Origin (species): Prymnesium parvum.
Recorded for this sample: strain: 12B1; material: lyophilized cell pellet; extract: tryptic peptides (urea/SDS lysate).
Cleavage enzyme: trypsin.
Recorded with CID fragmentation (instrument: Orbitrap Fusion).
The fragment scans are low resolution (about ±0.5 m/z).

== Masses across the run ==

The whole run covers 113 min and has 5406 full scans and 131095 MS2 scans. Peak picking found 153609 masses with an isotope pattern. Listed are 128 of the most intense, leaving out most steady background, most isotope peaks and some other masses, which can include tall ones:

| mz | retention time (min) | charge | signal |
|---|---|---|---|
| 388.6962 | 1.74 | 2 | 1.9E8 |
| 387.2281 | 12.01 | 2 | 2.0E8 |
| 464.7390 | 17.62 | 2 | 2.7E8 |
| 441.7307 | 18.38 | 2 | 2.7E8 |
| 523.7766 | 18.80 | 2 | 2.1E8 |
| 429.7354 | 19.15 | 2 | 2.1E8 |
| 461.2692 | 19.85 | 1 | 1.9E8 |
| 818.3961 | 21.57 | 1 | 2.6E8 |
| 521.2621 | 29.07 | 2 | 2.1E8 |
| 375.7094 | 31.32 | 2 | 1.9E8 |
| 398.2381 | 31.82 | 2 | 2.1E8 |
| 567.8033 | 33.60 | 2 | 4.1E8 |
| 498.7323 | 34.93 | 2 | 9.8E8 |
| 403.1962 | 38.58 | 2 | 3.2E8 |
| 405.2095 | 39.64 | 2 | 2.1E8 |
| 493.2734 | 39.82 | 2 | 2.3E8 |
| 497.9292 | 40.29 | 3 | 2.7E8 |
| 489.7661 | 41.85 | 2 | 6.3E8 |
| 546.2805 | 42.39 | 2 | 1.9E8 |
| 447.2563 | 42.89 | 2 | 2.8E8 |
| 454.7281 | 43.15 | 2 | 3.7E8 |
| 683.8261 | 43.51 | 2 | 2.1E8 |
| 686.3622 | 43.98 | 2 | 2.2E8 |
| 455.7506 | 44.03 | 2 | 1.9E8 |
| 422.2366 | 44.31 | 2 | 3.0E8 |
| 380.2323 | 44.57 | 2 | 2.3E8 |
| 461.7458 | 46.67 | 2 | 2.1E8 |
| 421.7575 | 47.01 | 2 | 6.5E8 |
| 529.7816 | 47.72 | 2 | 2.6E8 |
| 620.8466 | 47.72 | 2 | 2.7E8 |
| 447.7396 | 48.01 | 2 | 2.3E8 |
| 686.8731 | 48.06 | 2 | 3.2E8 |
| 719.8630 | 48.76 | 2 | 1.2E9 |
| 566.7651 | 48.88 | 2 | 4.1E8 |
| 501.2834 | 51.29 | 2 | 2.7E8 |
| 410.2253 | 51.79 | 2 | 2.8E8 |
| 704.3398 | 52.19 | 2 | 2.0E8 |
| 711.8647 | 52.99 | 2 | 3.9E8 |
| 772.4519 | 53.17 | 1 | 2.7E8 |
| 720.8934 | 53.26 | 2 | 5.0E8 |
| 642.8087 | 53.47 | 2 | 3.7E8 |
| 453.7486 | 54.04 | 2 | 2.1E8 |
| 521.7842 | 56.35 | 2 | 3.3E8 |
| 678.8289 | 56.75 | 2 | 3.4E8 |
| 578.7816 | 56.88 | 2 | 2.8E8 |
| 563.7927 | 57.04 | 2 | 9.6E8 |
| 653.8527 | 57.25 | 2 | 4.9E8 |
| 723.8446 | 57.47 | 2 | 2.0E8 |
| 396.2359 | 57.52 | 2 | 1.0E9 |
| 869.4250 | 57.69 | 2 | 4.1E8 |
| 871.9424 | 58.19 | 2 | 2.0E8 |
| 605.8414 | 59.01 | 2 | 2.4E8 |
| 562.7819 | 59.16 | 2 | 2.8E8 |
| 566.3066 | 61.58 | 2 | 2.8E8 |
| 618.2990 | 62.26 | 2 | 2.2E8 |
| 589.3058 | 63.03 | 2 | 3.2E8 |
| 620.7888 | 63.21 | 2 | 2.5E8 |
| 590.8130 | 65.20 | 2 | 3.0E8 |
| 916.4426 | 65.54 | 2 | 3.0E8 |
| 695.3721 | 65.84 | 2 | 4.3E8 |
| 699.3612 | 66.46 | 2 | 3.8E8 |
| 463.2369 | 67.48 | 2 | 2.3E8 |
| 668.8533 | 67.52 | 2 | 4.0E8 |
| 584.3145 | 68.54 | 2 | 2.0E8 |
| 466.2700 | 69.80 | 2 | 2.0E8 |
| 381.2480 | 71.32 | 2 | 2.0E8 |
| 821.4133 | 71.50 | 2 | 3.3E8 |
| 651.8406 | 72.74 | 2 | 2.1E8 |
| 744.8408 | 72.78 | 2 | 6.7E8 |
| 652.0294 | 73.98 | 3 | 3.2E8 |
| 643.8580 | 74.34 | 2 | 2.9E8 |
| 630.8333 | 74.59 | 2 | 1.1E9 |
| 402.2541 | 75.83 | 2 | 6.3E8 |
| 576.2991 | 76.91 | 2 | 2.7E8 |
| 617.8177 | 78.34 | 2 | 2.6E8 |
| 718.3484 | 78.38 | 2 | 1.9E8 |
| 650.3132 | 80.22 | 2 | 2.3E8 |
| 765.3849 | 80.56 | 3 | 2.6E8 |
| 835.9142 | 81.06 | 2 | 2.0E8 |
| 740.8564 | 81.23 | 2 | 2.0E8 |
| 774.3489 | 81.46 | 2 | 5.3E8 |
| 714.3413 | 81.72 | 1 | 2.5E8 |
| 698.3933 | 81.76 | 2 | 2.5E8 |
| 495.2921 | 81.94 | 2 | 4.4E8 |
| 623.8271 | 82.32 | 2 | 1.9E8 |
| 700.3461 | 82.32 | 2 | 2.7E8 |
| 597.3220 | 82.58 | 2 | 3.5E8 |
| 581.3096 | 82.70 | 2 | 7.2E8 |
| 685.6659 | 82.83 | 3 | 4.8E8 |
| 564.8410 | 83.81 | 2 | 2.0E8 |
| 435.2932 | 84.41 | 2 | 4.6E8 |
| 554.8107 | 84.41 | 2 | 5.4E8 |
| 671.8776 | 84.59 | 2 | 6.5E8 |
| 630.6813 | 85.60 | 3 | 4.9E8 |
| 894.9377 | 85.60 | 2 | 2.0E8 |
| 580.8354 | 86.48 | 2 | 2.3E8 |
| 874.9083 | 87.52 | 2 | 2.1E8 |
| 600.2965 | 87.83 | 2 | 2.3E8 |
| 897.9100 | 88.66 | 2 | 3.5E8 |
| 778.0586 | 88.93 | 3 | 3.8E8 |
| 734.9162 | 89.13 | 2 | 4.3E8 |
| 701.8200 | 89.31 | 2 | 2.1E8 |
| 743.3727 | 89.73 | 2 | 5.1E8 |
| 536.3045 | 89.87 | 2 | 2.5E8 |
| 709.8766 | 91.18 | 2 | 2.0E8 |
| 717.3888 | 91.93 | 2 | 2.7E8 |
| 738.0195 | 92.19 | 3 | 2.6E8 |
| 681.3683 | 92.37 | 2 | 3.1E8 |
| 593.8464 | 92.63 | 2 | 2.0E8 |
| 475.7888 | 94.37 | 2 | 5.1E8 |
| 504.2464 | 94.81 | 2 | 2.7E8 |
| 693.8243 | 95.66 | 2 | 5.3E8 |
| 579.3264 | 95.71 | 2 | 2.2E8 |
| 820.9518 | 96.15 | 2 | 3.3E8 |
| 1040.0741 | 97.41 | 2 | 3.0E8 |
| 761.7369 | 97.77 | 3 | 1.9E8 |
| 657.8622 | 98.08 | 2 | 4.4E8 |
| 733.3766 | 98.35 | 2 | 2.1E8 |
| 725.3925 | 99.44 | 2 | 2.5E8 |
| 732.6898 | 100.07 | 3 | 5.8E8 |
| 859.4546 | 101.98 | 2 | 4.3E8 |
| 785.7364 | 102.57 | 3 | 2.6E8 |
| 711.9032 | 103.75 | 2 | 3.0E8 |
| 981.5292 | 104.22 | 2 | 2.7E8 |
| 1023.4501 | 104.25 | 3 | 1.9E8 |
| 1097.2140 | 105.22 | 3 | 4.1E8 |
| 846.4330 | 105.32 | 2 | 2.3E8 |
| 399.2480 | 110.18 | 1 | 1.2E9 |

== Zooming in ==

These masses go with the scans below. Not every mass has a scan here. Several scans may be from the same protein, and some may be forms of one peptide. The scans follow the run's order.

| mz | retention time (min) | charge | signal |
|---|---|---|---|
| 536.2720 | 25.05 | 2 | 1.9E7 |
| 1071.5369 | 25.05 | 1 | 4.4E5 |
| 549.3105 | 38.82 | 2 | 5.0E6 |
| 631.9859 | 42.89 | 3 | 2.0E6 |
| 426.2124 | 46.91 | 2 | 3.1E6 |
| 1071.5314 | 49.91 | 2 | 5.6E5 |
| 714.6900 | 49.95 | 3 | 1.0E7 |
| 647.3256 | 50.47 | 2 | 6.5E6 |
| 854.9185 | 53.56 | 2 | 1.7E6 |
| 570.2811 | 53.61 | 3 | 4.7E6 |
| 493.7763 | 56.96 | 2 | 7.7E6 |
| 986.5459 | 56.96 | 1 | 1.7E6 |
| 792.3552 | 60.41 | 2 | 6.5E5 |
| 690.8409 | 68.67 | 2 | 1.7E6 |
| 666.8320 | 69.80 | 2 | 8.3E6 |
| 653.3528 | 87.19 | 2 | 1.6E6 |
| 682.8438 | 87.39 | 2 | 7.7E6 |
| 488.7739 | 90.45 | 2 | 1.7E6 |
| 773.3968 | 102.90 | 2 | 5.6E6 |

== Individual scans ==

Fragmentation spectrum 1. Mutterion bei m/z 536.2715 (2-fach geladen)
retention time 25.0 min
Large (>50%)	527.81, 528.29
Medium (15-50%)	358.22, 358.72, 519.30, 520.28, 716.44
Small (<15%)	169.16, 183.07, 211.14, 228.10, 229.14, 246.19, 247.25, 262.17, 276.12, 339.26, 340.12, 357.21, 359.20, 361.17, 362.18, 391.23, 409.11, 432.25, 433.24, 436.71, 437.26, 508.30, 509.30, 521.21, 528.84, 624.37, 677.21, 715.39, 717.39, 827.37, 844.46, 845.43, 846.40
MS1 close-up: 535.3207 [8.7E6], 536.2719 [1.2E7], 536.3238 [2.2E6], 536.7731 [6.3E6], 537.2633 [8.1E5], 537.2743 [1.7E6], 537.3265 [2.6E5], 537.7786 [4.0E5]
Peak labels: 246.19 -> y(2) +AR | 361.17 -> y(3) +D | 432.25 -> y(4) +A | 519.30 -> y(5) +S | 715.39 -> y(7) +PV | 358.22 -> y(7)^2 | 844.46 -> y(8) +E | 357.21 -> b(3) +QVE | 827.37 -> y(8)-NH3 | 211.14 -> b(2)-NH3 | 339.26 -> b(3)-H2O | 340.12 -> b(3)-NH3 | 437.26 -> b(4)-NH3
Call: QVEPVSADAR (confidence 99%)

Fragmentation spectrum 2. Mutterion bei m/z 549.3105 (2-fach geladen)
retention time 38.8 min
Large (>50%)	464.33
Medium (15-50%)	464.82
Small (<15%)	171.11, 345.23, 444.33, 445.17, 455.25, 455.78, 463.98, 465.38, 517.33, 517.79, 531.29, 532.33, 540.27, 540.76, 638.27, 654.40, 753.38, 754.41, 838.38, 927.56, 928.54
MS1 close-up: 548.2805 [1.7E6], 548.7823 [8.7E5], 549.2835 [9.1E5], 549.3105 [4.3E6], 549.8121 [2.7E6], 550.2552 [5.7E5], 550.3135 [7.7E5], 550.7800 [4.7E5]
Peak labels: 345.23 -> y(3) +PTK | 444.33 -> y(4) +V | 927.56 -> y(9) | 464.33 -> y(9)^2 | 171.11 -> b(2) +AV | 654.40 -> b(7) | 753.38 -> b(8) +V | 540.27 -> precursor-H2O^2 | 445.17 -> y(4) isotope | 754.41 -> b(8) isotope | 928.54 -> y(9) isotope
Call: AVPEGTVVPTK (confidence 90%)

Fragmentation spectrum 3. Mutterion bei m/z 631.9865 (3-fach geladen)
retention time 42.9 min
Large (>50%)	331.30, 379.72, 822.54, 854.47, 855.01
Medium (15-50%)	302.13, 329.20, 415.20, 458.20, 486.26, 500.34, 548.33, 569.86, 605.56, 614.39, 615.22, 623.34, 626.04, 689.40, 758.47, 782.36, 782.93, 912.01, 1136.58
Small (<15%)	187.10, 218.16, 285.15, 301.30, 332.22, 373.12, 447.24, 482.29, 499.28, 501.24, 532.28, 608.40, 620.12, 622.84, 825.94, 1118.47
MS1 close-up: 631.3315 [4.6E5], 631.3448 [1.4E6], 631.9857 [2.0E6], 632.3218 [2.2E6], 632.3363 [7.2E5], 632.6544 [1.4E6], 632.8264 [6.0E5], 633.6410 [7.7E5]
Peak labels: 548.33 -> y(5) | 758.47 -> y(7) +PI | 379.72 -> y(7)^2 | 689.40 -> y(12)^2 | 825.94 -> y(15)^2 +SSV | 854.47 -> y(16)^2 +G | 912.01 -> y(17)^2 +D | 187.10 -> b(2) +AD | 1136.58 -> b(11) | 623.34 -> y(11)-H2O^2 | 499.28 -> b(6)-H2O | 1118.47 -> b(11)-H2O | 331.30 -> b(4) or y(6)^2 | 447.24 -> y(4) or b(9)^2 | 608.40 -> b(12)-H2O^2 or y(17)^3 | 782.36 -> y(14)^2 or b(15)^2 | 626.04 -> precursor-H2O^3
Call: ADGSSVNVYKDPITDKGK (confidence 99%)

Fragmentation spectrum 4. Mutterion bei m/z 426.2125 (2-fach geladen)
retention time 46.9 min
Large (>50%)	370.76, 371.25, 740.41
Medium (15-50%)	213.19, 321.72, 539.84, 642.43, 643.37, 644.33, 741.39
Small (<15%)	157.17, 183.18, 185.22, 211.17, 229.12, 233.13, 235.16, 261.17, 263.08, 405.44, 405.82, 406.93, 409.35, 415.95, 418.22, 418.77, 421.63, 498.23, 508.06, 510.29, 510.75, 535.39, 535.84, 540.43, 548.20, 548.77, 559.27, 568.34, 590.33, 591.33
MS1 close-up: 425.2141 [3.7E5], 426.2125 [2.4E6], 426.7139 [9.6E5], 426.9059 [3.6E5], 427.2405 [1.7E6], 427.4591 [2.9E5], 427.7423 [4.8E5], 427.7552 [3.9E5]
Peak labels: nothing assigned
Call: no confident match

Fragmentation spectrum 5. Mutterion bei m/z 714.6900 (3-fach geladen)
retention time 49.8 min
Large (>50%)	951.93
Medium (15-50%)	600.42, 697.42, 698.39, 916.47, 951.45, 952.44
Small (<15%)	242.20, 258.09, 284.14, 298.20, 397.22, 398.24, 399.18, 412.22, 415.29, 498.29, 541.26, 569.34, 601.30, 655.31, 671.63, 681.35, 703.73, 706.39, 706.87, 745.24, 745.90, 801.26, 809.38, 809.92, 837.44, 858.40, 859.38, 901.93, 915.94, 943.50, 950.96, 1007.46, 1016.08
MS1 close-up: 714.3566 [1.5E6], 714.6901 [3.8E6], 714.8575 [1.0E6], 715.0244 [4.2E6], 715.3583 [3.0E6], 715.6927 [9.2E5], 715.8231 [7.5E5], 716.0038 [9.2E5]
Peak labels: 809.38 -> y(15)^2 | 858.40 -> y(16)^2 +V | 951.45 -> y(18)^2 +AN | 242.20 -> b(2) +IQ | 258.09 -> y(2)-NH3 | 697.42 -> a(7)
Call: IQANVQAASEDDEKTPLGQK (confidence 90%)

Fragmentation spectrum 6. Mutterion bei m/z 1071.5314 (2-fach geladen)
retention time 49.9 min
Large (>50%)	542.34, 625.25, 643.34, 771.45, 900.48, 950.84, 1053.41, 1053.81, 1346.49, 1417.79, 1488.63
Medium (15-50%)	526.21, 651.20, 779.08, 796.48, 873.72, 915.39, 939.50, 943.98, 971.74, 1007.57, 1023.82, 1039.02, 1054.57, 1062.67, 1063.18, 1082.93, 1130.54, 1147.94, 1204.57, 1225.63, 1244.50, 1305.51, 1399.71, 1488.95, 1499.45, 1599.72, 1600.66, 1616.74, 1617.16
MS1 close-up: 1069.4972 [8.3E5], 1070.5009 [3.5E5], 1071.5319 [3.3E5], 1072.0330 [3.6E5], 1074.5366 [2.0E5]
Peak labels: 542.34 -> y(5) | 643.34 -> y(6) +T | 771.45 -> y(7) +K | 900.48 -> y(8) +E | 1130.54 -> y(10) +DD | 1346.49 -> y(12) +SE | 1417.79 -> y(13) +A | 1488.63 -> y(14) +A | 1616.74 -> y(15) +Q | 915.39 -> y(17)^2 +NV | 950.84 -> y(18)^2 +A | 526.21 -> b(5) | 796.48 -> b(8) +QAA | 1499.45 -> b(14) | 1600.66 -> b(15) +T | 1599.72 -> y(15)-NH3 | 1225.63 -> b(12)-NH3 | 1062.67 -> precursor-H2O^2
Call: IQANVQAASEDDEKTPLGQK (confidence 99%)

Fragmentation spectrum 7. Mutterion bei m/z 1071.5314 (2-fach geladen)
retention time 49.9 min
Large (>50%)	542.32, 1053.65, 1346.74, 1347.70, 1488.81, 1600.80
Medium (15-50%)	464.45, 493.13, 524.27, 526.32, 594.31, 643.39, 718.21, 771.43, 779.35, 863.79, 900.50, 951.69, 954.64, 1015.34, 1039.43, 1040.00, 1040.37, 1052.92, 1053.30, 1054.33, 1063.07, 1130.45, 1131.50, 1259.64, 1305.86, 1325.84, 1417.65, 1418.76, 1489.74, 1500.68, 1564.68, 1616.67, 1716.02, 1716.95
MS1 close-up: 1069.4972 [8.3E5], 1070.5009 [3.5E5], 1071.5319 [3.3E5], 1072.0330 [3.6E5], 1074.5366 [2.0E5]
Same precursor as scan 6 and at about the same time. Shared peaks include scan 6's y(6), y(7), y(8), y(10), y(12), y(13), y(14) and y(15).
Peak labels: 542.32 -> y(5) | 643.39 -> y(6) +T | 771.43 -> y(7) +K | 900.50 -> y(8) +E | 1130.45 -> y(10) +DD | 1259.64 -> y(11) +E | 1346.74 -> y(12) +S | 1417.65 -> y(13) +A | 1488.81 -> y(14) +A | 1616.67 -> y(15) +Q | 1716.02 -> y(16) +V | 526.32 -> b(5) | 1600.80 -> b(15) | 524.27 -> y(5)-H2O | 779.35 -> b(8)-NH3 | 1015.34 -> y(9) or y(19)^2 | 1131.50 -> y(10) isotope | 1347.70 -> y(12) isotope | 1418.76 -> y(13) isotope | 1489.74 -> y(14) isotope
Call: IQANVQAASEDDEKTPLGQK (confidence 99%)

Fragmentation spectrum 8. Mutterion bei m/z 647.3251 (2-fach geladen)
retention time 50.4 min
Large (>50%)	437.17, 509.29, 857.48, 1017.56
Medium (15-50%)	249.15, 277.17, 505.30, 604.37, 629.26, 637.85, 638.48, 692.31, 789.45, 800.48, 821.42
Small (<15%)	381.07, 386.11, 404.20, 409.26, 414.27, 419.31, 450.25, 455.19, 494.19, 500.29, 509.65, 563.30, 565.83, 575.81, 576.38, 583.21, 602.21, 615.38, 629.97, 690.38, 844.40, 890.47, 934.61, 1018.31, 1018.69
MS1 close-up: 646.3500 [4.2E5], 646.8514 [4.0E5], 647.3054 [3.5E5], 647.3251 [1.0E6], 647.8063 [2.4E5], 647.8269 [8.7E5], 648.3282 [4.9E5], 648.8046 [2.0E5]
Peak labels: 404.20 -> y(3) +QEK | 505.30 -> y(4) +T | 604.37 -> y(5) +V | 800.48 -> y(7) +PV | 857.48 -> y(8) +G | 1017.56 -> y(9) +C(cam) | 509.29 -> y(9)^2 | 565.83 -> y(10)^2 +L | 277.17 -> b(2) +YL | 437.17 -> b(3) +C(cam) | 494.19 -> b(4) +G | 690.38 -> b(6) +PV | 789.45 -> b(7) +V | 890.47 -> b(8) +T | 500.29 -> y(9)-H2O^2 | 419.31 -> b(3)-H2O | 249.15 -> a(2) | 409.26 -> a(3) | 563.30 -> a(5) | 638.48 -> precursor-H2O^2
Call: YLC(cam)GPVVTQEK (confidence 99%)

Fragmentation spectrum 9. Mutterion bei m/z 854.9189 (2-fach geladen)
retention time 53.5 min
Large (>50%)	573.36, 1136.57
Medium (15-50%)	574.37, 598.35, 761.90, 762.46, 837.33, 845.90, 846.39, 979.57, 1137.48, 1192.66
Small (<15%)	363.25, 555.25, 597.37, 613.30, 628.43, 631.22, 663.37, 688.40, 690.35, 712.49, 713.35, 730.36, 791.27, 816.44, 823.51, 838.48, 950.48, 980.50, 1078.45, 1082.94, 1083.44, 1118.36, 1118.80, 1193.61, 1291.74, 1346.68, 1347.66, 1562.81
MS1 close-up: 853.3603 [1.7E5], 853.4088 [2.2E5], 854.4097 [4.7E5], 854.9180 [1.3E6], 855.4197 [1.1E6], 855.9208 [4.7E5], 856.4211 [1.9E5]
Relative to scan 3, this peptide measures about 185.11 Da lighter. Recurring here: that scan's b(11). Shifted by that mass, divided by the ion's charge: scan 3's y(5) to 363.25 (y(3) here), y(7) to 573.36 (y(5) here), y(16)^2 to 761.90 (y(14)^2 here).
Peak labels: 363.25 -> y(3) +TDK | 573.36 -> y(5) +PI | 688.40 -> y(6) +D | 816.44 -> y(7) +K | 979.57 -> y(8) +Y | 1192.66 -> y(10) +NV | 1291.74 -> y(11) +V | 761.90 -> y(14)^2 +GSS | 631.22 -> b(7) | 730.36 -> b(8) +V | 1136.57 -> b(11) +YKD | 1346.68 -> b(13) +PI | 1562.81 -> b(15) +TD | 555.25 -> y(5)-H2O | 613.30 -> b(7)-H2O | 712.49 -> b(8)-H2O | 713.35 -> b(8)-NH3 | 845.90 -> precursor-H2O^2 | 574.37 -> y(5) isotope | 980.50 -> y(8) isotope | 1137.48 -> b(11) isotope | 1193.61 -> y(10) isotope | 1347.66 -> b(13) isotope
Call: ADGSSVNVYKDPITDK (confidence 99%)

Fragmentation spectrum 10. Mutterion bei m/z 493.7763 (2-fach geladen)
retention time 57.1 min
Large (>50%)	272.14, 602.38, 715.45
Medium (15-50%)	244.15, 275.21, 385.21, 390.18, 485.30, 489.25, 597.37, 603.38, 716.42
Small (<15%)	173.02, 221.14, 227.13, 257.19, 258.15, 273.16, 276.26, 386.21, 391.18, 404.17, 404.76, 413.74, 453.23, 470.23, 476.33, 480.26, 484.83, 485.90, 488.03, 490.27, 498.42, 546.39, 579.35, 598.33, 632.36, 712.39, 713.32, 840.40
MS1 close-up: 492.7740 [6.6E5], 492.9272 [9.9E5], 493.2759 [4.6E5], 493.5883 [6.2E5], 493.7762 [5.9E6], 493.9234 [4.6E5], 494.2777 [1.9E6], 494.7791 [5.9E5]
Peak labels: 275.21 -> y(2) +QK | 390.18 -> y(3) +D | 489.25 -> y(4) +V | 602.38 -> y(5) +L | 715.45 -> y(6) +L | 173.02 -> b(2) +DG | 272.14 -> b(3) +V | 385.21 -> b(4) +L | 498.42 -> b(5) +L | 597.37 -> b(6) +V | 712.39 -> b(7) +D | 840.40 -> b(8) +Q | 257.19 -> y(2)-H2O | 258.15 -> y(2)-NH3 | 480.26 -> b(5)-H2O | 579.35 -> b(6)-H2O | 244.15 -> a(3) | 484.83 -> precursor-H2O^2 | 386.21 -> b(4) isotope | 391.18 -> y(3) isotope | 490.27 -> y(4) isotope | 598.33 -> b(6) isotope | 603.38 -> y(5) isotope | 713.32 -> b(7) isotope | 716.42 -> y(6) isotope
Call: DGVLLVDQK (confidence 99%)

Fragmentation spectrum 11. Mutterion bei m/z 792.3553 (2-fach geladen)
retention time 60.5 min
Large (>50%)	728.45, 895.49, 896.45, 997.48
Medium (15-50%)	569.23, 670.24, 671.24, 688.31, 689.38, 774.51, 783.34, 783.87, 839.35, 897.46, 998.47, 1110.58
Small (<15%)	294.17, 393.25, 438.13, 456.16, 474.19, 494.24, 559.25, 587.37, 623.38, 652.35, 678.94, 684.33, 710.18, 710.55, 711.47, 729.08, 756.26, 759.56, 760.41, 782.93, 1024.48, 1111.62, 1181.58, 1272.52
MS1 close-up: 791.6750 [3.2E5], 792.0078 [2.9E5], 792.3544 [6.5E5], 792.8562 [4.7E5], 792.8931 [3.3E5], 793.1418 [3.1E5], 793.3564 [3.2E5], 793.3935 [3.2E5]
Peak labels: 294.17 -> y(2) +M(ox)K | 393.25 -> y(3) +V | 494.24 -> y(4) +T | 623.38 -> y(5) +E | 710.55 -> y(6) +S | 839.35 -> y(7) +E | 896.45 -> y(8) +G | 997.48 -> y(9) +T | 1110.58 -> y(10) +L | 1181.58 -> y(11) +A | 684.33 -> y(13)^2 +EG | 474.19 -> b(5) | 587.37 -> b(6) +L | 688.31 -> b(7) +T | 456.16 -> b(5)-H2O | 569.23 -> b(6)-H2O | 670.24 -> b(7)-H2O | 1272.52 -> b(13)-H2O | 559.25 -> a(6) | 783.34 -> precursor-H2O^2 | 897.46 -> y(8) isotope | 998.47 -> y(9) isotope | 1111.62 -> y(10) isotope
Call: TDEGALTGESETVM(ox)K (confidence 99%)

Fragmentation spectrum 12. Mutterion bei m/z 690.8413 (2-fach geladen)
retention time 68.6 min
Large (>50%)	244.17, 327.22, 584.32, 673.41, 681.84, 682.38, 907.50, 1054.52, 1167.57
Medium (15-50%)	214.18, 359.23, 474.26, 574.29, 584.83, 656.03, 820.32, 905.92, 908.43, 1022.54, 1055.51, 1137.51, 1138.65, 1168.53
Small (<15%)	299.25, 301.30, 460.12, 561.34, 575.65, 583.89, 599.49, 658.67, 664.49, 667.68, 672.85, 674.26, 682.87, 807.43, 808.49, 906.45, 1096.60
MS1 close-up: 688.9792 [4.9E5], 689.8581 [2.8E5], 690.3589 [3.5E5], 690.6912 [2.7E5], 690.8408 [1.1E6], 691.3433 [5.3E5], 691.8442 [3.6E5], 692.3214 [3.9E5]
Peak labels: 244.17 -> y(2) +PK | 359.23 -> y(3) +D | 460.12 -> y(4) +T | 574.29 -> y(5) +N | 673.41 -> y(6) +V | 820.32 -> y(7) +M(ox) | 907.50 -> y(8) +S | 1054.52 -> y(9) +F | 1167.57 -> y(10) +L | 584.32 -> y(10)^2 | 214.18 -> b(2) +NV | 327.22 -> b(3) +L | 474.26 -> b(4) +F | 561.34 -> b(5) +S | 807.43 -> b(7) +M(ox)V | 1022.54 -> b(9) +NT | 1137.51 -> b(10) +D | 299.25 -> a(3) | 681.84 -> precursor-H2O^2 | 674.26 -> y(6) isotope | 908.43 -> y(8) isotope | 1055.51 -> y(9) isotope | 1138.65 -> b(10) isotope | 1168.53 -> y(10) isotope
Call: NVLFSM(ox)VNTDPK (confidence 99%)

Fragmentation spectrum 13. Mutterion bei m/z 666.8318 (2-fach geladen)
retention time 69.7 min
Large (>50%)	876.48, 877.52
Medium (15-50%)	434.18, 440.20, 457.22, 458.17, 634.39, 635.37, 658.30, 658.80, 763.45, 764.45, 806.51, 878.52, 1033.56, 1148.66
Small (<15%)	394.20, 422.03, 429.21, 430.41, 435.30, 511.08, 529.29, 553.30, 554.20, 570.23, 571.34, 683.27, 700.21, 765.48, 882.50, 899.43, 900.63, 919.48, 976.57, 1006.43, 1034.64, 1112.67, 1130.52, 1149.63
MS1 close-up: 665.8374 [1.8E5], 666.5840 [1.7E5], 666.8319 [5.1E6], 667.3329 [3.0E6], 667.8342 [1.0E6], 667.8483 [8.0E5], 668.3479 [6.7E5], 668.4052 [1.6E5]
Peak labels: 434.18 -> y(4) | 634.39 -> y(6) +TV | 763.45 -> y(7) +E | 876.48 -> y(8) +L | 457.22 -> b(5) | 570.23 -> b(6) +L | 899.43 -> b(9) +ETV | 1130.52 -> y(11)-NH3 | 440.20 -> b(5)-NH3 | 553.30 -> b(6)-NH3 | 882.50 -> b(9)-NH3 | 1112.67 -> b(11)-NH3 | 429.21 -> a(5) | 658.30 -> precursor-H2O^2 | 658.80 -> precursor-NH3^2 | 435.30 -> y(4) isotope
Call: NADGVLETVTEGK (confidence 90%)

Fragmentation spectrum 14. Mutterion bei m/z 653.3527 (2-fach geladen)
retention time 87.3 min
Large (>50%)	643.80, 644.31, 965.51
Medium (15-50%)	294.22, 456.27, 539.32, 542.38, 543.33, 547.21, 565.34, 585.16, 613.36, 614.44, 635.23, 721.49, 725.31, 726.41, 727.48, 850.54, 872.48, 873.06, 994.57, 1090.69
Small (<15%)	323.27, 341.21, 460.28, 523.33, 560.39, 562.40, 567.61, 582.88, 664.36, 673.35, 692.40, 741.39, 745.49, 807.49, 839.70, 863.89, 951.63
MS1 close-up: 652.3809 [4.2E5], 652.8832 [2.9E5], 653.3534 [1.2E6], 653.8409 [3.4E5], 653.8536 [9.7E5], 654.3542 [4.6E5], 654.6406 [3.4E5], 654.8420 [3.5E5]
Peak labels: nothing assigned
Call: no reliable match

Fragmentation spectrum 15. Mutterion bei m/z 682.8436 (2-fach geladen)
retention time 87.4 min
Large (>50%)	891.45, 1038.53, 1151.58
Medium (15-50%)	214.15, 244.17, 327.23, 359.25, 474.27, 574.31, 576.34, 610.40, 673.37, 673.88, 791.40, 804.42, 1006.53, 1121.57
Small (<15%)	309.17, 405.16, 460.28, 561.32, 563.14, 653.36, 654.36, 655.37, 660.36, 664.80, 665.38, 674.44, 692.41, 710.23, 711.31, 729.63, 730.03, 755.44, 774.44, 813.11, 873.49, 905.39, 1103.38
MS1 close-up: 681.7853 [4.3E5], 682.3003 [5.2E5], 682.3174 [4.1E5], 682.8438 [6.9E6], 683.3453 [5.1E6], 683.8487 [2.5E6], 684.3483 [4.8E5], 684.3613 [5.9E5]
Relative to scan 12, this peptide measures about 16.00 Da lighter. Recurring here: that scan's b(3), b(4), b(5), y(2), y(3), y(4), y(5) and y(6). Shifted by that mass: scan 12's b(7) to 791.40, b(9) to 1006.53, b(10) to 1121.57, y(7) to 804.42, y(8) to 891.45.
Peak labels: 244.17 -> y(2) +PK | 359.25 -> y(3) +D | 460.28 -> y(4) +T | 574.31 -> y(5) +N | 673.37 -> y(6) +V | 804.42 -> y(7) +M | 891.45 -> y(8) +S | 1038.53 -> y(9) +F | 1151.58 -> y(10) +L | 576.34 -> y(10)^2 | 214.15 -> b(2) +NV | 327.23 -> b(3) +L | 474.27 -> b(4) +F | 561.32 -> b(5) +S | 692.41 -> b(6) +M | 791.40 -> b(7) +V | 905.39 -> b(8) +N | 1006.53 -> b(9) +T | 1121.57 -> b(10) +D | 655.37 -> y(6)-H2O | 873.49 -> y(8)-H2O | 309.17 -> b(3)-H2O | 774.44 -> b(7)-NH3 | 673.88 -> precursor-H2O^2
Call: NVLFSMVNTDPK (confidence 99%)

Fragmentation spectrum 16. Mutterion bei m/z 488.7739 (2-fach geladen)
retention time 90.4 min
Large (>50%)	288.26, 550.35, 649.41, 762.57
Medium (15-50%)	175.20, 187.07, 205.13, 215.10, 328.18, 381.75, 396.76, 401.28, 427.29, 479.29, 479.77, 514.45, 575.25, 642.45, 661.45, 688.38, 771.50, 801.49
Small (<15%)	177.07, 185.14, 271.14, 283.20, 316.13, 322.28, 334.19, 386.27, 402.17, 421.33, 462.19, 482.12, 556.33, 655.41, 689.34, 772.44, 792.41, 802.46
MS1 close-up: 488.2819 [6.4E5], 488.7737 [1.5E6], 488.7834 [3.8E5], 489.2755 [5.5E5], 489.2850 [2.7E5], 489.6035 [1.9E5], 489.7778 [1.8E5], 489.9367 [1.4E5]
Peak labels: 175.20 -> y(1) +R | 322.28 -> y(2) +F | 421.33 -> y(3) +V | 550.35 -> y(4) +E | 649.41 -> y(5) +V | 762.57 -> y(6) +L | 381.75 -> y(6)^2 | 215.10 -> b(2) +DV | 328.18 -> b(3) +L | 427.29 -> b(4) +V | 556.33 -> b(5) +E | 655.41 -> b(6) +V | 187.07 -> a(2) | 479.77 -> precursor-H2O^2
Call: DVLVEVFR (confidence 99%)

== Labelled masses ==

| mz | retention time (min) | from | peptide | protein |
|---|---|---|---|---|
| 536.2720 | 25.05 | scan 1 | QVEPVSADAR | P-type Ca(2+) transporter (A0AB34JMQ3) |
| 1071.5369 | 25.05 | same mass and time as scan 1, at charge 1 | QVEPVSADAR | P-type Ca(2+) transporter (A0AB34JMQ3) |
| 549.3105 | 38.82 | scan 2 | AVPEGTVVPTK | Nicotinamide phosphoribosyltransferase (A0AB34IL64) |
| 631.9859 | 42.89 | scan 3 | ADGSSVNVYKDPITDKGK | Nicotinamide phosphoribosyltransferase (A0AB34IL64) |
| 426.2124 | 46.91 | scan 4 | no label | - |
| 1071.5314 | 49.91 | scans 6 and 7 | IQANVQAASEDDEKTPLGQK | P-type Ca(2+) transporter (A0AB34JMQ3) |
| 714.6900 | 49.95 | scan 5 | IQANVQAASEDDEKTPLGQK | P-type Ca(2+) transporter (A0AB34JMQ3) |
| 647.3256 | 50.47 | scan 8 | YLC(cam)GPVVTQEK | Nicotinamide phosphoribosyltransferase (A0AB34IL64) |
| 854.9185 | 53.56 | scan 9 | ADGSSVNVYKDPITDK | Nicotinamide phosphoribosyltransferase (A0AB34IL64) |
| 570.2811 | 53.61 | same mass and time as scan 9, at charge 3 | ADGSSVNVYKDPITDK | Nicotinamide phosphoribosyltransferase (A0AB34IL64) |
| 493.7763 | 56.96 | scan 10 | DGVLLVDQK | Nicotinamide phosphoribosyltransferase (A0AB34IL64) |
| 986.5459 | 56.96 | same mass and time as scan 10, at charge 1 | DGVLLVDQK | Nicotinamide phosphoribosyltransferase (A0AB34IL64) |
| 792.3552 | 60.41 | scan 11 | TDEGALTGESETVM(ox)K | P-type Ca(2+) transporter (A0AB34JMQ3) |
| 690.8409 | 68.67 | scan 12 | NVLFSM(ox)VNTDPK | Nicotinamide phosphoribosyltransferase (A0AB34IL64) |
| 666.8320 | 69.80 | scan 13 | NADGVLETVTEGK | Nicotinamide phosphoribosyltransferase (A0AB34IL64) |
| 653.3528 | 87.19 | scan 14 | no label | - |
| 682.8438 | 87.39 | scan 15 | NVLFSMVNTDPK | Nicotinamide phosphoribosyltransferase (A0AB34IL64) |
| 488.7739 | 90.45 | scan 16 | DVLVEVFR | Nicotinamide phosphoribosyltransferase (A0AB34IL64) |
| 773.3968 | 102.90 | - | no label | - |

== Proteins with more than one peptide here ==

- Scans 1, 5, 6, 7 and 11: 3 peptides of P-type Ca(2+) transporter (AB1Y20_021595, A0AB34JMQ3). These scans cover residues 220-244 and 279-298 of its 1084 residues.
- Scans 2, 3, 8, 9, 10, 12, 13, 15 and 16: 8 peptides of Nicotinamide phosphoribosyltransferase (AB1Y20_012636, A0AB34IL64). These scans cover residues 55-65, 104-126, 406-423, 435-447 and 453-469 of its 479 residues.